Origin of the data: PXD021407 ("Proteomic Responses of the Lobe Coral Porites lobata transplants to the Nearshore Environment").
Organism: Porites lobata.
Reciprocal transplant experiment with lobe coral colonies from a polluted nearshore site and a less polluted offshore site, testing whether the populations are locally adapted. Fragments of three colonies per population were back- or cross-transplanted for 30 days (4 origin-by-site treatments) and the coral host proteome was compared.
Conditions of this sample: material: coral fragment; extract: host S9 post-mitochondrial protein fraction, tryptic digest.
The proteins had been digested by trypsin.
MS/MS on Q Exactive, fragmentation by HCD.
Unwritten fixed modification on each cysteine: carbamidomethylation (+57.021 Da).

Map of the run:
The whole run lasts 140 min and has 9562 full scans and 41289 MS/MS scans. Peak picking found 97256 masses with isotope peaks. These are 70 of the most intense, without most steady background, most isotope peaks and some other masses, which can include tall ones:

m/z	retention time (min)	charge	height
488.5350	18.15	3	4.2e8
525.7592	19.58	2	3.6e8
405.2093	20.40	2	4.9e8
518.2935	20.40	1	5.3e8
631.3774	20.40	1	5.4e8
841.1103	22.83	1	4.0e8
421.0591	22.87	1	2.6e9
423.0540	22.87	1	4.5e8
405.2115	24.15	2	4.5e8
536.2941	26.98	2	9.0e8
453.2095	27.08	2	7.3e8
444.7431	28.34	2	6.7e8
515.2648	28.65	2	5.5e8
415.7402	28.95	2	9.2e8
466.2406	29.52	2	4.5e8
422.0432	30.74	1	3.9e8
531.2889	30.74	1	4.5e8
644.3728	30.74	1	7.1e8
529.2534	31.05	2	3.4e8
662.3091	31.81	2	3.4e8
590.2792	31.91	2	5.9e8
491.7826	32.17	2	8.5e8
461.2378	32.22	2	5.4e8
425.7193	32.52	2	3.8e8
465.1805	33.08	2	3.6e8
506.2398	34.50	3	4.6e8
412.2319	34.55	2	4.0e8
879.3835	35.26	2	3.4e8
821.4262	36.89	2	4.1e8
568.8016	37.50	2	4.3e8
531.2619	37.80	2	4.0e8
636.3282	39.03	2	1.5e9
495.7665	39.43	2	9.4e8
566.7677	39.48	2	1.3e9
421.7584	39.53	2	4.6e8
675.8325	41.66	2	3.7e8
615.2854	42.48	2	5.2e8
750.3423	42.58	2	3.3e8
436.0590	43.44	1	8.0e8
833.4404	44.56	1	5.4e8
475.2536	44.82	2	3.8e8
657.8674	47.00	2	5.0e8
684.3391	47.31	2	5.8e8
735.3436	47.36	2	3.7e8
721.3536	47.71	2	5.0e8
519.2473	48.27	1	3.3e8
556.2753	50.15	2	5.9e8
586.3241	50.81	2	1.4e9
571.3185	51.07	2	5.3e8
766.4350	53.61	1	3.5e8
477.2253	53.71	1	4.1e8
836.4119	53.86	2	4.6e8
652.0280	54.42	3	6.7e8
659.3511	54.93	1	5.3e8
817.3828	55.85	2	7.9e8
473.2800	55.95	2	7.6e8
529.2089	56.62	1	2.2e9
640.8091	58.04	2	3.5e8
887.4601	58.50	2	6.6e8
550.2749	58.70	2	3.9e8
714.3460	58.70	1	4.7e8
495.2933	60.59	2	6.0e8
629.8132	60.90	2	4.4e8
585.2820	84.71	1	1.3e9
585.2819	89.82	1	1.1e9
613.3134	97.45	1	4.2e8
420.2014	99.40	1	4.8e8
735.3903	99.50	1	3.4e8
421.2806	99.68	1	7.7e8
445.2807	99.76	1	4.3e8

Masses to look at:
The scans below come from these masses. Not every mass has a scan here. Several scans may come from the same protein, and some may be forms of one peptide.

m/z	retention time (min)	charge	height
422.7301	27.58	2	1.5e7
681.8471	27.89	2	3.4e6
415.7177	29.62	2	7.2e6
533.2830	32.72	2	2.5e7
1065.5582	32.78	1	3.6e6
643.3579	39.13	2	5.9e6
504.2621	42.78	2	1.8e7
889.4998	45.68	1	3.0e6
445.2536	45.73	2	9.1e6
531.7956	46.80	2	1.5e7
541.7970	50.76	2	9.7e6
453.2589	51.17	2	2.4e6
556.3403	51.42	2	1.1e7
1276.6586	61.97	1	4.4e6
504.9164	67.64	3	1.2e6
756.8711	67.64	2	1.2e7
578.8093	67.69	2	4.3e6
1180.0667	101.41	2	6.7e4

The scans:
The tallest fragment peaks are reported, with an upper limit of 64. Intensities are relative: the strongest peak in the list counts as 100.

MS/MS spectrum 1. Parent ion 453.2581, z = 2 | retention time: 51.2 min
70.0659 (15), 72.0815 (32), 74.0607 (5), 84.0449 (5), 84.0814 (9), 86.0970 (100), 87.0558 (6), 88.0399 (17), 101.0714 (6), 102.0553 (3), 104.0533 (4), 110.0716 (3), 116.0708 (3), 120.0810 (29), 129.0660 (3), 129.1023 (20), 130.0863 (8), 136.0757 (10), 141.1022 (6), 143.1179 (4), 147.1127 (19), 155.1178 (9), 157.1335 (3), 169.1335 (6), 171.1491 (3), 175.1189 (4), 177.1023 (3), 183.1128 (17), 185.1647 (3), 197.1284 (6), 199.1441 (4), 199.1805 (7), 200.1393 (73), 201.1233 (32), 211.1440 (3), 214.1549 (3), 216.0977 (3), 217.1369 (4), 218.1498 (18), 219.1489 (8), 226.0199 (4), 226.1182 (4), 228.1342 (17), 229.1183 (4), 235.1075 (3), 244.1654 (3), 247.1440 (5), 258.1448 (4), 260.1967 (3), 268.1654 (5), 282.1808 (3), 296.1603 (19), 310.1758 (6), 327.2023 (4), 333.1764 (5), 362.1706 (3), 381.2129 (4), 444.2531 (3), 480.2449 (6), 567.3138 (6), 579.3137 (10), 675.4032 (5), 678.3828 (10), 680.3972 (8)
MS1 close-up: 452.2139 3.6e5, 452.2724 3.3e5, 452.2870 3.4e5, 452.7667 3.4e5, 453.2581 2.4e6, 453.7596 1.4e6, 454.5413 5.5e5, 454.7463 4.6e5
Fragment matches: 86.0970 [Imm-L/I]; 200.1393 [a2]; 201.1233 [y2-17]; 72.0815 [Imm-V]; 120.0810 [Imm-F]; 129.1023 [y1-18]; 147.1127 [y1]; 218.1498 [y2]; 228.1342 [b2]; 88.0399 [Imm-D]; 579.3137 [y5]; 678.3828 [y6]; 84.0814 [Imm-K-17]; 130.0863 [y1-17]; 219.1489 [int(VF-28)]; 480.2449 [y4]; 87.0558 [a1]; 310.1758 [b3-17]; 247.1440 [int(VF)]; 333.1764 [y3]; 327.2023 [b3]; 199.1441 [int(VV)]; 171.1491 [int(VV-28)]; 362.1706 [int(VFD)]; 444.2531 [p-18^2]
Interpretation: NLVVFDAK (prob. 0.90)
Protein: C2 domain-containing protein (PLOB_00022602, A0ABN8RL63)

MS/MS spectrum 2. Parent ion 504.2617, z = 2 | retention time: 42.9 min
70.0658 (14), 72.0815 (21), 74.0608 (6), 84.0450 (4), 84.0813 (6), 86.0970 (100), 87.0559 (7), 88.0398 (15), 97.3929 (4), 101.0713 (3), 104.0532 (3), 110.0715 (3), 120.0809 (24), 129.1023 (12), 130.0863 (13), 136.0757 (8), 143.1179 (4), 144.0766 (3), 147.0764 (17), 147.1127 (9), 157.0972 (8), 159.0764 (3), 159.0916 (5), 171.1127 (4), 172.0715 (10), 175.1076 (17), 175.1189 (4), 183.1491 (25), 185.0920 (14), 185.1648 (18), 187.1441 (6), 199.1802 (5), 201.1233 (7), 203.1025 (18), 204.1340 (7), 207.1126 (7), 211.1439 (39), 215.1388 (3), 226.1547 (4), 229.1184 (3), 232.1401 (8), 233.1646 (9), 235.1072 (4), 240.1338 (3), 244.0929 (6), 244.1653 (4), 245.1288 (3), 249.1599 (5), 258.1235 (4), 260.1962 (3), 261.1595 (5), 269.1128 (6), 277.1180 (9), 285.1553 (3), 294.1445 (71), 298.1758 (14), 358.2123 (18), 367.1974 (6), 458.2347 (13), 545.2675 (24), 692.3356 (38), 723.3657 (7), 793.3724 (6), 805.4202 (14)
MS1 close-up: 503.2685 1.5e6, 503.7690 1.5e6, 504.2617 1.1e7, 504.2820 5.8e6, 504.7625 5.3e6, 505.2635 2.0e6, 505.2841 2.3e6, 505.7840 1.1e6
Fragment matches: 86.0970 [Imm-L/I]; 130.0863 [y1-17]; 129.1023 [y1-18]; 172.0715 [b2]; 147.1127 [y1]; 136.0757 [Imm-Y]; 204.1340 [y2]; 723.3657 [y6]; 87.0559 [a1]; 367.1974 [y3]; 84.0813 [Imm-K-17]; 84.0450 [Imm-E-18]; 144.0766 [a2]; 285.1553 [b3]
Interpretation: NGLNELYGK (prob. 0.60); or another sequence or form (prob. 0.40)
Protein: Cytochrome c oxidase subunit 5A, mitochondrial (PLOB_00003875, A0ABN8Q9Q8), if the peptide is right

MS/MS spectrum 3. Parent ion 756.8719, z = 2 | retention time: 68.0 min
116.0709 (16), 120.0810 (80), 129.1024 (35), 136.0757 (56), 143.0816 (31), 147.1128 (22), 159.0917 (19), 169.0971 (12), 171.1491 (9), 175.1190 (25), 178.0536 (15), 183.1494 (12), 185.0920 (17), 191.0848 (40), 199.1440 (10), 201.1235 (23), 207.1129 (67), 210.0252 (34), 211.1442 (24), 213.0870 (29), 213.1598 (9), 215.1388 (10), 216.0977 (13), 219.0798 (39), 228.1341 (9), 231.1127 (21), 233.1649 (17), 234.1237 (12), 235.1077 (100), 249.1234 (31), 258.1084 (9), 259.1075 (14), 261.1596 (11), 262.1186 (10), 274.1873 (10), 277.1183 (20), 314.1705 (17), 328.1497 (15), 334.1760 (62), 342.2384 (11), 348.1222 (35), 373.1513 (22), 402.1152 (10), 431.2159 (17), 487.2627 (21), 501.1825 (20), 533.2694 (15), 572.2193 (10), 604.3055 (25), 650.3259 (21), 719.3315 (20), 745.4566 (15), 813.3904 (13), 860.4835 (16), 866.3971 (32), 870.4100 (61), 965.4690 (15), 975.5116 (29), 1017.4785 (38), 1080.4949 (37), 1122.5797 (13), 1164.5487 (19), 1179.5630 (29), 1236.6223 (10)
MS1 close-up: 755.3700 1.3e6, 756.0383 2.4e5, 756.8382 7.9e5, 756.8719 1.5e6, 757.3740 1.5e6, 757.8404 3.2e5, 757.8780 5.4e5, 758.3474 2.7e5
Fragment matches: 235.1077 [b2]; 120.0810 [Imm-F]; 207.1129 [a2]; 334.1760 [b3]; 1080.4949 [y10]; 129.1024 [y1-18]; 866.3971 [y8]; 1179.5630 [y11]; 604.3055 [y6]; 147.1128 [y1]; 719.3315 [y7]; 314.1705 [int(VVD)]; 965.4690 [y9]; 533.2694 [y5]; 216.0977 [int(AGS)]
Interpretation: SFVVDVFDAGSNQK (prob. 0.99)
Protein: Alanine--tRNA ligase (PLOB_00031573, A0ABN8P182)

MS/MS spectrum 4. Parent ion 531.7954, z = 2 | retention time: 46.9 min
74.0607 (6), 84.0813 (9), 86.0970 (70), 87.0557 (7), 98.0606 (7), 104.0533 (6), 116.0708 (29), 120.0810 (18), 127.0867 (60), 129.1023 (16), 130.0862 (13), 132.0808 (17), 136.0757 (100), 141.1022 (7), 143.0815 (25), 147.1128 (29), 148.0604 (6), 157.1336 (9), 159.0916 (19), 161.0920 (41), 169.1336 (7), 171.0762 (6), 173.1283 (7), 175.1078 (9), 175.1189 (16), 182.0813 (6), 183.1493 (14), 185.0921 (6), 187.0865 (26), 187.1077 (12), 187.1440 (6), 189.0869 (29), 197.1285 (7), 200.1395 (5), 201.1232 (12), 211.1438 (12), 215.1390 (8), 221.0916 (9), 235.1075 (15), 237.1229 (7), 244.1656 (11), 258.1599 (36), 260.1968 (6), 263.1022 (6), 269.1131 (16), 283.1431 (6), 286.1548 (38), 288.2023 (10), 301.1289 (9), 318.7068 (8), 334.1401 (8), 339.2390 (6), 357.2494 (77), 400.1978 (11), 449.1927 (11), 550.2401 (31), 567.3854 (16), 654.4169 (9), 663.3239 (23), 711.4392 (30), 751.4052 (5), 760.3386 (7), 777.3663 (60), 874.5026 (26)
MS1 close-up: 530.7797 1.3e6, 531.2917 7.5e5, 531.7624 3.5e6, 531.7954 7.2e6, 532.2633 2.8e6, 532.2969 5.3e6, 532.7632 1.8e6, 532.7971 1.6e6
Fragment matches: 136.0757 [Imm-Y]; 357.2494 [y3]; 86.0970 [Imm-L/I]; 161.0920 [a2]; 711.4392 [y7]; 189.0869 [b2]; 147.1128 [y1]; 874.5026 [y8]; 567.3854 [y5]; 129.1023 [y1-18]; 130.0862 [y1-17]; 84.0813 [Imm-K-17]; 654.4169 [y6]; 318.7068 [y6-18^2]; 334.1401 [b3-18]; 339.2390 [y3-18]; 74.0607 [Imm-T]; 260.1968 [y2]; 171.0762 [b2-18]
Interpretation: STYGSPIPLK (prob. 0.99)
Protein: Proteasome subunit alpha type (PLOB_00045593, A0ABN8N1N8)
Apparently also in the isolation window: VWNLTNCR/2 at m/z 531.76, with 175.1189 [y1]; 286.1548 [b2]; 400.1978 [b3]; 449.1927 [y3]; 550.2401 [y4]; 663.3239 [y5]; 777.3663 [y6]

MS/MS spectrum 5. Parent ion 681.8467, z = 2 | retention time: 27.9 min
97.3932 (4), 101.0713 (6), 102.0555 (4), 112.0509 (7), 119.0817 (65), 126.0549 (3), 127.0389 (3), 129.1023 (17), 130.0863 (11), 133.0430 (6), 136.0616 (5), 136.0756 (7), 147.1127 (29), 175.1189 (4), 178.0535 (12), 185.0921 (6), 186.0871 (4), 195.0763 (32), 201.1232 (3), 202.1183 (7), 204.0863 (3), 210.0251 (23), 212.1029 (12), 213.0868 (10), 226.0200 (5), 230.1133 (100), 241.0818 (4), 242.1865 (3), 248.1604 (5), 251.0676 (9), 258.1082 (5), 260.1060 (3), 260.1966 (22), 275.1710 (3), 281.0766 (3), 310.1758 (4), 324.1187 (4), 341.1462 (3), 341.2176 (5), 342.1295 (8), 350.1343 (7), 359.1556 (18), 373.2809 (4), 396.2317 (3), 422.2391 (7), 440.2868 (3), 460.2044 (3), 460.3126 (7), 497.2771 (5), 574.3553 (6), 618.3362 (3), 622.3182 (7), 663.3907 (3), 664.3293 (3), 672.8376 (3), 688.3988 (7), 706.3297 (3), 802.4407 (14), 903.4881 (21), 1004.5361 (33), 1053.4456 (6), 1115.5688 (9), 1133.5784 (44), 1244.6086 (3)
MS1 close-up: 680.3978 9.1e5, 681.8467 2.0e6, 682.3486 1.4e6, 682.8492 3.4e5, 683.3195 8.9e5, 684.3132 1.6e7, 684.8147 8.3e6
Fragment matches: 230.1133 [b2]; 1133.5784 [y10]; 1004.5361 [y9]; 147.1127 [y1]; 260.1966 [y2]; 903.4881 [y8]; 359.1556 [b3]; 129.1023 [y1-18]; 802.4407 [y7]; 212.1029 [b2-18]; 130.0863 [y1-17]; 213.0868 [b2-17]; 1115.5688 [y10-18]; 342.1295 [b3-17]; 622.3182 [y11-18^2]; 688.3988 [y6]; 202.1183 [a2]; 460.3126 [y4]; 101.0713 [Imm-Q]; 574.3553 [y5]; 258.1082 [int(QE)]; 373.2809 [y3]; 102.0555 [Imm-E]; 341.1462 [b3-18]; 201.1232 [int(SI)]; 460.2044 [b4]; 1244.6086 [y11-17]; 242.1865 [y2-18]; 672.8376 [p-18^2]
Interpretation: TQETTNNNSIIK (prob. 0.99)
Protein: phosphoribosylformylglycinamidine synthase (PLOB_00042678, A0ABN8MZM6)

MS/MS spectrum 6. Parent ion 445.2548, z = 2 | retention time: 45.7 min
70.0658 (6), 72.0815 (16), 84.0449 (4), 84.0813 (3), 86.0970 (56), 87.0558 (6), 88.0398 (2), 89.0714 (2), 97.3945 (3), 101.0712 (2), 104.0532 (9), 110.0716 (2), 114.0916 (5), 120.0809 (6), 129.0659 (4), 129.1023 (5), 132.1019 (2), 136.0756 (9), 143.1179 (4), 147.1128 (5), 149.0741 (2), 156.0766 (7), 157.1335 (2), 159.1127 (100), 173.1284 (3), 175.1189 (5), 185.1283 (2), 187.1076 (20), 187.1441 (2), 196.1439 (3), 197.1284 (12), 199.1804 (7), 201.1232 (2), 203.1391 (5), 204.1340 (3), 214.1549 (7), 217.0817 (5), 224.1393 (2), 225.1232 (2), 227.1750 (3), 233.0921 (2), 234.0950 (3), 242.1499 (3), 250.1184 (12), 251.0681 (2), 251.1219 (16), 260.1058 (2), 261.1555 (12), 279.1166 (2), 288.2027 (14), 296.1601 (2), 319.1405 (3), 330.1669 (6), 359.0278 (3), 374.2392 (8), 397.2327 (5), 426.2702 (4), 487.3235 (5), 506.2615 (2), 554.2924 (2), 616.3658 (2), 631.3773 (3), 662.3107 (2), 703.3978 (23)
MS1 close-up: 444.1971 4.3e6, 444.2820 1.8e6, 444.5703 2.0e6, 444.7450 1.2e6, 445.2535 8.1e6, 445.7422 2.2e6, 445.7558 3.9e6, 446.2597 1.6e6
Fragment matches: 159.1127 [a2]; 86.0970 [Imm-L/I]; 703.3978 [y7]; 187.1076 [b2]; 72.0815 [Imm-V]; 261.1555 [y3]; 374.2392 [y4]; 199.1804 [int(LL-28)]; 330.1669 [int(SEL)]; 147.1128 [y1]; 217.0817 [int(SE)]; 129.1023 [y1-18]; 487.3235 [y5]; 84.0449 [Imm-E-18]; 204.1340 [y2]; 84.0813 [Imm-K-17]; 227.1750 [int(LL)]; 616.3658 [y6]
Interpretation: SVSELLGGK (prob. 0.99)
Protein: Alanine--tRNA ligase (PLOB_00031573, A0ABN8P182)

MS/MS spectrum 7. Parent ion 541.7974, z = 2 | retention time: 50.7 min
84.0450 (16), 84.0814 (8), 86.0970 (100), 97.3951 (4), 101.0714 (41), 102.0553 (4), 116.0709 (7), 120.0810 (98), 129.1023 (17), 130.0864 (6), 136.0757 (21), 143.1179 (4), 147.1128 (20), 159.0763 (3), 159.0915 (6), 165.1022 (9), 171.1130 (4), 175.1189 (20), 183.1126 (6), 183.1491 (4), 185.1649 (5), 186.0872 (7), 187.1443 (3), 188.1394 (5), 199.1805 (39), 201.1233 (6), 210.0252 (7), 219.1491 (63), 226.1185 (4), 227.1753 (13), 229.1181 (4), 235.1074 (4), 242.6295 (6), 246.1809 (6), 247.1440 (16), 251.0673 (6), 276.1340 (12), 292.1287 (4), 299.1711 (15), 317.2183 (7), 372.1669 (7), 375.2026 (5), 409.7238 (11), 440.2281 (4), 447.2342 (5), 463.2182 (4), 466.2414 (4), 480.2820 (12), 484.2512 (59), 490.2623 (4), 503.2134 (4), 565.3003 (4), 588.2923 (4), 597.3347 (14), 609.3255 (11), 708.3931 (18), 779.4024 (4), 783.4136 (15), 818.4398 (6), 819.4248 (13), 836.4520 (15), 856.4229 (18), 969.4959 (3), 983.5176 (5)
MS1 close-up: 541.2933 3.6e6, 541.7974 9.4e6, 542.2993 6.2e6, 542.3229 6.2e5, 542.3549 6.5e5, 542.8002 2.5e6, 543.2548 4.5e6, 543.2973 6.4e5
Fragment matches: 120.0810 [Imm-F]; 219.1491 [a2]; 101.0714 [Imm-Q]; 136.0757 [Imm-Y]; 147.1128 [y1]; 708.3931 [y6]; 129.1023 [y1-18]; 84.0450 [Imm-E-18]; 247.1440 [b2]; 836.4520 [y7]; 819.4248 [y7-17]; 480.2820 [y4]; 609.3255 [y5]; 409.7238 [y7-18^2]; 84.0814 [Imm-K-17]; 317.2183 [y3]; 246.1809 [y2]; 818.4398 [y7-18]; 130.0864 [y1-17]; 375.2026 [b3]; 983.5176 [y8]; 463.2182 [int(VEYA)]; 102.0553 [Imm-E]
Interpretation: VFQVEYAVK (prob. 0.99)
Protein: Proteasome subunit alpha type (PLOB_00045593, A0ABN8N1N8)
Apparently also in the isolation window: IGQWLPPDR/2 at m/z 541.29, with 171.1130 [b2]; 175.1189 [y1]; 299.1711 [b3]; 484.2512 [y4]; 597.3347 [y5]; 783.4136 [y6]

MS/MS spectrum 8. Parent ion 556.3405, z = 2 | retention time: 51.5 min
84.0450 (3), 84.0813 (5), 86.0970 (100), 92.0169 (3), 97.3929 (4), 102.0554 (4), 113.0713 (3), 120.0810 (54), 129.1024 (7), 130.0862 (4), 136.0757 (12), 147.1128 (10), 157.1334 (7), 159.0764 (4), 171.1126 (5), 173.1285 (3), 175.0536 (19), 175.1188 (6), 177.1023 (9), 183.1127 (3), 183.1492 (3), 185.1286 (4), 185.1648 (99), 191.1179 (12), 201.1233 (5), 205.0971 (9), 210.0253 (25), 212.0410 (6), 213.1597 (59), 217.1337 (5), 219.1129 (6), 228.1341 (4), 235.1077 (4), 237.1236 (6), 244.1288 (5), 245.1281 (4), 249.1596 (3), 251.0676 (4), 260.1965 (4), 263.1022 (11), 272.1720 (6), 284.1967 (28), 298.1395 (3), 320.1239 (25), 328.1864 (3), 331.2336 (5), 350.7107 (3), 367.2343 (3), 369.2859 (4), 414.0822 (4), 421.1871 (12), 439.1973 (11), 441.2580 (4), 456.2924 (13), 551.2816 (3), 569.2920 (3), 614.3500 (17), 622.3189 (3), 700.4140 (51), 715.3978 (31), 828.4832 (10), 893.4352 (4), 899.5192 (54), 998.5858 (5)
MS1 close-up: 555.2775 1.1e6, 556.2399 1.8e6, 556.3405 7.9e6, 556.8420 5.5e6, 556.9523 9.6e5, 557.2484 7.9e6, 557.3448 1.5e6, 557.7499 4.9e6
Fragment matches: 86.0970 [Imm-L/I]; 185.1648 [a2]; 213.1597 [b2]; 899.5192 [y9]; 715.3978 [y7]; 284.1967 [b3]; 614.3500 [y6]; 828.4832 [y8]; 147.1128 [y1]; 157.1334 [int(AL-28)]; 129.1024 [y1-18]; 171.1126 [int(VA)]; 998.5858 [y10]; 331.2336 [y3]; 84.0813 [Imm-K-17]; 185.1286 [int(AL)]; 102.0554 [Imm-E]; 130.0862 [y1-17]; 260.1965 [y2]; 159.0764 [int(TG)]; 441.2580 [y9-18^2]; 298.1395 [int(PEA)]; 84.0450 [Imm-E-18]
Interpretation: IVALTGPEALK (prob. 0.99)
Protein: Alanine--tRNA ligase (PLOB_00031573, A0ABN8P182)

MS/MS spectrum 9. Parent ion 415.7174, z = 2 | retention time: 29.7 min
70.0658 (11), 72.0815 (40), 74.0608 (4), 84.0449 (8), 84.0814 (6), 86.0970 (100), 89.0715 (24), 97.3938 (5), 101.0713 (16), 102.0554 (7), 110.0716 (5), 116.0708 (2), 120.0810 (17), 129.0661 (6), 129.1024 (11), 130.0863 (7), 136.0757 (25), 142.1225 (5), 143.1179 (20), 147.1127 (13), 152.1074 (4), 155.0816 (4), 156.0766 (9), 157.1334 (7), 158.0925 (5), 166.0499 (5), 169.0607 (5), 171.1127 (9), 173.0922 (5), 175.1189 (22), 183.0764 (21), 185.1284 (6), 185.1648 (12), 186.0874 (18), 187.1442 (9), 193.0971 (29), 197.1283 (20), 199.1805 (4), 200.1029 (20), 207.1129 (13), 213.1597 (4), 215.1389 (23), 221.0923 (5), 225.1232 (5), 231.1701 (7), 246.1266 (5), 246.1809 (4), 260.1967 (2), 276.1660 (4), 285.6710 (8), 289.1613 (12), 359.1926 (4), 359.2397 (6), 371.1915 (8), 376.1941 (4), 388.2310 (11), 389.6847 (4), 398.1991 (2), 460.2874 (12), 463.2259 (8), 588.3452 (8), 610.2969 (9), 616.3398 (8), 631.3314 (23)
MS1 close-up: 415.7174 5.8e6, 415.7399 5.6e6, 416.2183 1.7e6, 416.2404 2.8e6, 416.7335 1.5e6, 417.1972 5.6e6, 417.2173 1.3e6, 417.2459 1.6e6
Fragment matches: 72.0815 [Imm-V]; 631.3314 [y6]; 175.1189 [y1]; 183.0764 [b2-17]; 200.1029 [b2]; 101.0713 [Imm-Q]; 289.1613 [y3]; 388.2310 [y4]; 84.0449 [Imm-Q-17]; 158.0925 [y1-17]
Interpretation: AQGWVGGR (prob. 0.45); or another sequence or form (prob. 0.55)
Protein: receptor protein-tyrosine kinase (PLOB_00022026, A0ABN8NPS8), if the peptide is right

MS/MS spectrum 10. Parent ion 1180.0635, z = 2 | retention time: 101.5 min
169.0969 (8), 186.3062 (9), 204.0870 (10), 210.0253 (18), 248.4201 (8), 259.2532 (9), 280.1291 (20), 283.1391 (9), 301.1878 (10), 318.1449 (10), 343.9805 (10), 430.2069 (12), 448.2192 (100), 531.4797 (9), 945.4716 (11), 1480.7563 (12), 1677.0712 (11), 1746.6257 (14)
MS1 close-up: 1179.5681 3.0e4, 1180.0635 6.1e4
Fragment matches: none
Interpretation: no peptide assigned

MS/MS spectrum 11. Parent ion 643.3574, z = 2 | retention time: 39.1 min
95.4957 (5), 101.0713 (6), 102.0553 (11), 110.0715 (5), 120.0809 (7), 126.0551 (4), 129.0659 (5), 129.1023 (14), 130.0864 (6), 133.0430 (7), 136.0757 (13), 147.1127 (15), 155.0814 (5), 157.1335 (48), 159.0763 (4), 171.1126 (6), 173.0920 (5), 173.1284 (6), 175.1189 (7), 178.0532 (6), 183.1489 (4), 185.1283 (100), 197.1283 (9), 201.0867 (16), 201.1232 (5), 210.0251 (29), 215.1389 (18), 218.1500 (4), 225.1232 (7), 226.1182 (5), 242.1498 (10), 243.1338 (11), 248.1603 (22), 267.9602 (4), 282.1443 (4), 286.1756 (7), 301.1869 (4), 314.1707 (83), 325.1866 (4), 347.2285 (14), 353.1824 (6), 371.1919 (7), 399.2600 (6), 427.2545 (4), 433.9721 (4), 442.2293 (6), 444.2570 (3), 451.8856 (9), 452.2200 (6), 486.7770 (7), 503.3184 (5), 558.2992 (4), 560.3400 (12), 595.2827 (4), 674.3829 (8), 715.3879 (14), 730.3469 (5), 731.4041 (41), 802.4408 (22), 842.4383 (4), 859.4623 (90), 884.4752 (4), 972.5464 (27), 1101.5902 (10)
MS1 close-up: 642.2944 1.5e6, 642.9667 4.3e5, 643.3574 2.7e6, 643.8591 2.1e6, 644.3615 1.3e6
Fragment matches: 185.1283 [b2]; 859.4623 [y10]; 314.1707 [b3]; 157.1335 [a2]; 731.4041 [y8]; 972.5464 [y11]; 802.4408 [y9]; 248.1603 [y2]; 215.1389 [int(EL-28)]; 201.0867 [int(AE)]; 147.1127 [y1]; 129.1023 [y1-18]; 347.2285 [y3]; 560.3400 [y6]; 102.0553 [Imm-E]; 243.1338 [int(EL)]; 1101.5902 [y12]; 242.1498 [int(LGA)]; 674.3829 [y7]; 486.7770 [y11^2]; 286.1756 [a3]; 225.1232 [int(EL-18)]; 371.1919 [int(AELG)]; 101.0713 [int(GA-28)]; 171.1126 [int(LG)]; 173.1284 [int(VT-28)]; 130.0864 [y1-17]; 399.2600 [a4]; 201.1232 [int(VT)]; 129.0659 [int(GA)]; 173.0920 [int(AE-28)]; 503.3184 [y5]; 427.2545 [b4]; 842.4383 [y10-17]
Interpretation: LAELGAGNGGVVTK (prob. 0.99)
Protein: mitogen-activated protein kinase kinase (PLOB_00000724, A0ABN8N4K7)

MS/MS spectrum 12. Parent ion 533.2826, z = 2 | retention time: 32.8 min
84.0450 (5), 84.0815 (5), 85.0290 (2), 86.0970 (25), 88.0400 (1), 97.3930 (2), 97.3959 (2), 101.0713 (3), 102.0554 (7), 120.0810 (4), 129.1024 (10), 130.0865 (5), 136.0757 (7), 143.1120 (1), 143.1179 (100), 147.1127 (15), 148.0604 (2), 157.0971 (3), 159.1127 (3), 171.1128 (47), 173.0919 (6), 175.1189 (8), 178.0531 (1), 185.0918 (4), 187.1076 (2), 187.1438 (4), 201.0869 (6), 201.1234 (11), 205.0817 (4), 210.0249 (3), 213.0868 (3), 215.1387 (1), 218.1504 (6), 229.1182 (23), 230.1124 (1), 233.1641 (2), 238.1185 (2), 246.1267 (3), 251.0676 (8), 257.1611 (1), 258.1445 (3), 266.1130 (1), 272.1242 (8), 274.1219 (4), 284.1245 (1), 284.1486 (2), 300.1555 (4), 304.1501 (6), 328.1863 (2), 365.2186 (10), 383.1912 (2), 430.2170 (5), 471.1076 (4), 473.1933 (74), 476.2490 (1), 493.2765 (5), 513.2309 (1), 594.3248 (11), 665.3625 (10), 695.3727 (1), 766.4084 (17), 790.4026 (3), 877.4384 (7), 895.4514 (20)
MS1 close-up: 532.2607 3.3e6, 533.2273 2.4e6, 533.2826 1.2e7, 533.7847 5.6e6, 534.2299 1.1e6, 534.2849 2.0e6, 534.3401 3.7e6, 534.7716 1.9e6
Fragment matches: 143.1179 [a2]; 171.1128 [b2]; 229.1182 [int(VE)]; 895.4514 [y8]; 766.4084 [y7]; 147.1127 [y1]; 201.1234 [y2-17]; 594.3248 [y5]; 365.2186 [y3]; 129.1024 [y1-18]; 665.3625 [y6]; 877.4384 [y8-18]; 102.0554 [Imm-E]; 173.0919 [int(TA)]; 218.1504 [y2]; 84.0815 [Imm-K-17]; 130.0865 [y1-17]; 84.0450 [Imm-E-18]; 493.2765 [y4]; 120.0810 [Imm-F]; 300.1555 [b3]; 101.0713 [Imm-Q]; 383.1912 [b4-18]; 230.1124 [int(TQ)]; 476.2490 [y4-17]
Interpretation: AVETATQFAK (prob. 0.99)
Protein: Alanine--tRNA ligase (PLOB_00031573, A0ABN8P182)

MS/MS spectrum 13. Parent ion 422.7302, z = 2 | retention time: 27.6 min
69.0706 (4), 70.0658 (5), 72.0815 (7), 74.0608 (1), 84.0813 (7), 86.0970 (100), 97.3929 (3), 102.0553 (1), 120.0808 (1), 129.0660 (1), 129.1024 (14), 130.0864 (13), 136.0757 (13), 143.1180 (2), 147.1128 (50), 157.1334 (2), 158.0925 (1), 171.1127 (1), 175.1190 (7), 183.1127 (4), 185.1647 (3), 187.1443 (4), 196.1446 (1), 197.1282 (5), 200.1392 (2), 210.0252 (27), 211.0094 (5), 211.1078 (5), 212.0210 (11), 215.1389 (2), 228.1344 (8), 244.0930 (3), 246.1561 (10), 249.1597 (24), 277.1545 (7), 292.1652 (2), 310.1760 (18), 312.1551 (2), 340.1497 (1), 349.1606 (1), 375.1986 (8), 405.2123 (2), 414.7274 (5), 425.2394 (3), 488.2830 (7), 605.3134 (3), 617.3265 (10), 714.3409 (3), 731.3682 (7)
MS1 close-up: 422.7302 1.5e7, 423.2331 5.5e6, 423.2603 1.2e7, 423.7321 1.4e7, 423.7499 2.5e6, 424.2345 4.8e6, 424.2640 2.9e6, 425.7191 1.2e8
Fragment matches: 86.0970 [Imm-L/I]; 617.3265 [y5]; 246.1561 [y2]; 375.1986 [y3]; 228.1344 [b2]; 175.1190 [y1]; 488.2830 [y4]; 731.3682 [y6]; 211.1078 [b2-17]; 714.3409 [y6-17]; 200.1392 [a2]; 340.1497 [b3-17]; 158.0925 [y1-17]; 102.0553 [Imm-E]
Interpretation: LNELEAR (prob. 0.50); or INELEAR (prob. 0.50)
Leucine and isoleucine cannot be told apart here.
Protein: Nuclear pore complex protein Nup205 (PLOB_00024790, A0ABN8MXV2)

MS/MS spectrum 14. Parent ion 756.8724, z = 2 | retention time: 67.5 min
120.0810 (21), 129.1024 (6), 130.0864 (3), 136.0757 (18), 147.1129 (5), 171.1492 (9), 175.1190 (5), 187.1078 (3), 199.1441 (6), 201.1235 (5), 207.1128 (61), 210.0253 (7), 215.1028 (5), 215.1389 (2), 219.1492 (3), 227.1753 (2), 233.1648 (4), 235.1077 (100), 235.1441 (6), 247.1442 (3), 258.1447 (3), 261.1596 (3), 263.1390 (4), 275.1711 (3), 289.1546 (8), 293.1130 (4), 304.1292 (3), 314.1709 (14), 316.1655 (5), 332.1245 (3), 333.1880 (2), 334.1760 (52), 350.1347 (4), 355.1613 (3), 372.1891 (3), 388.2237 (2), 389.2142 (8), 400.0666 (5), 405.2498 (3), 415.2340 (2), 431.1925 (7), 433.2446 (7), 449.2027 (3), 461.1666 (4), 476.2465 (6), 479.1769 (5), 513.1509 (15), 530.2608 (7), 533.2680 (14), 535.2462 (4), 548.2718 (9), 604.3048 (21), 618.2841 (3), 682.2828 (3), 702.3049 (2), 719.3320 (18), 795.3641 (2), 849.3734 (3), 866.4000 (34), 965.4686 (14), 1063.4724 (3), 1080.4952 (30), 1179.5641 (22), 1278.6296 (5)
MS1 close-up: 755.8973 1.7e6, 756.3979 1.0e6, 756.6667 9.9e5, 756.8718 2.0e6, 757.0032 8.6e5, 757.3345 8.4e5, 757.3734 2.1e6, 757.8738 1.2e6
Same precursor as scan 3 and at about the same time. Recurring here: scan 3's y1, y5, y6, y7, y8, y9, y10 and y11.
Fragment matches: 235.1077 [b2]; 207.1128 [a2]; 334.1760 [b3]; 866.4000 [y8]; 1080.4952 [y10]; 1179.5641 [y11]; 604.3048 [y6]; 120.0810 [Imm-F]; 719.3320 [y7]; 533.2680 [y5]; 314.1709 [int(VVD)]; 965.4686 [y9]; 171.1492 [int(VV-28)]; 548.2718 [b5]; 389.2142 [y3]; 530.2608 [b5-18]; 433.2446 [b4]; 199.1441 [int(VV)]; 129.1024 [y1-18]; 476.2465 [y4]; 1278.6296 [y12]; 316.1655 [b3-18]; 215.1028 [int(VD)]; 147.1129 [y1]; 187.1078 [int(VD-28)]; 258.1447 [y2-17]; 130.0864 [y1-17]; 275.1711 [y2]; 247.1442 [int(FV)]; 849.3734 [y8-17]; 219.1492 [int(FV-28)]; 1063.4724 [y10-17]; 405.2498 [a4]; 372.1891 [y3-17]; 415.2340 [b4-18]; 702.3049 [y7-17]
Interpretation: SFVVDVFDAGSNQK (prob. 0.99)
Protein: Alanine--tRNA ligase (PLOB_00031573, A0ABN8P182)

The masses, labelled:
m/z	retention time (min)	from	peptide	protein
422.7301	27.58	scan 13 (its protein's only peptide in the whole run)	LNELEAR (I or L uncertain)	Nuclear pore complex protein Nup205 (A0ABN8MXV2) (rests on one peptide)
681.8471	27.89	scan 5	TQETTNNNSIIK	phosphoribosylformylglycinamidine synthase (A0ABN8MZM6)
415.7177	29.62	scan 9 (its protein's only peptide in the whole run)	AQGWVGGR (only a guess)	receptor protein-tyrosine kinase (A0ABN8NPS8), if the peptide is right (rests on one peptide)
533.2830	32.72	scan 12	AVETATQFAK	Alanine--tRNA ligase (A0ABN8P182)
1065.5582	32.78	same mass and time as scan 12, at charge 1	AVETATQFAK	Alanine--tRNA ligase (A0ABN8P182)
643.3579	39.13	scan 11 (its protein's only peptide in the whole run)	LAELGAGNGGVVTK	mitogen-activated protein kinase kinase (A0ABN8N4K7) (rests on one peptide)
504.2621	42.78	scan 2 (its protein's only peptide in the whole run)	NGLNELYGK (uncertain)	Cytochrome c oxidase subunit 5A, mitochondrial (A0ABN8Q9Q8), if the peptide is right (rests on one peptide)
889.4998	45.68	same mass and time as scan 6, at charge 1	SVSELLGGK	Alanine--tRNA ligase (A0ABN8P182)
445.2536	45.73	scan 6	SVSELLGGK	Alanine--tRNA ligase (A0ABN8P182)
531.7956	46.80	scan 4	STYGSPIPLK	Proteasome subunit alpha type (A0ABN8N1N8)
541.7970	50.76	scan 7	VFQVEYAVK	Proteasome subunit alpha type (A0ABN8N1N8)
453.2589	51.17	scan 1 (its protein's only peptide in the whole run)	NLVVFDAK	C2 domain-containing protein (A0ABN8RL63) (rests on one peptide)
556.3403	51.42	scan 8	IVALTGPEALK	Alanine--tRNA ligase (A0ABN8P182)
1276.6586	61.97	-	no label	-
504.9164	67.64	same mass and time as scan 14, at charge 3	SFVVDVFDAGSNQK	Alanine--tRNA ligase (A0ABN8P182)
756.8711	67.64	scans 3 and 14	SFVVDVFDAGSNQK	Alanine--tRNA ligase (A0ABN8P182)
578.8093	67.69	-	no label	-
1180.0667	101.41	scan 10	no label	-

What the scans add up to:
- Scans 3, 6, 8, 12 and 14: 4 peptides of Alanine--tRNA ligase (PLOB_00031573, A0ABN8P182). These scans cover residues 779-789, 887-900, 953-961 and 982-991 of its 994 residues.
- Scans 4 and 7: 2 peptides of Proteasome subunit alpha type (PLOB_00045593, A0ABN8N1N8). These scans cover residues 35-43 and 115-124 of its 267 residues.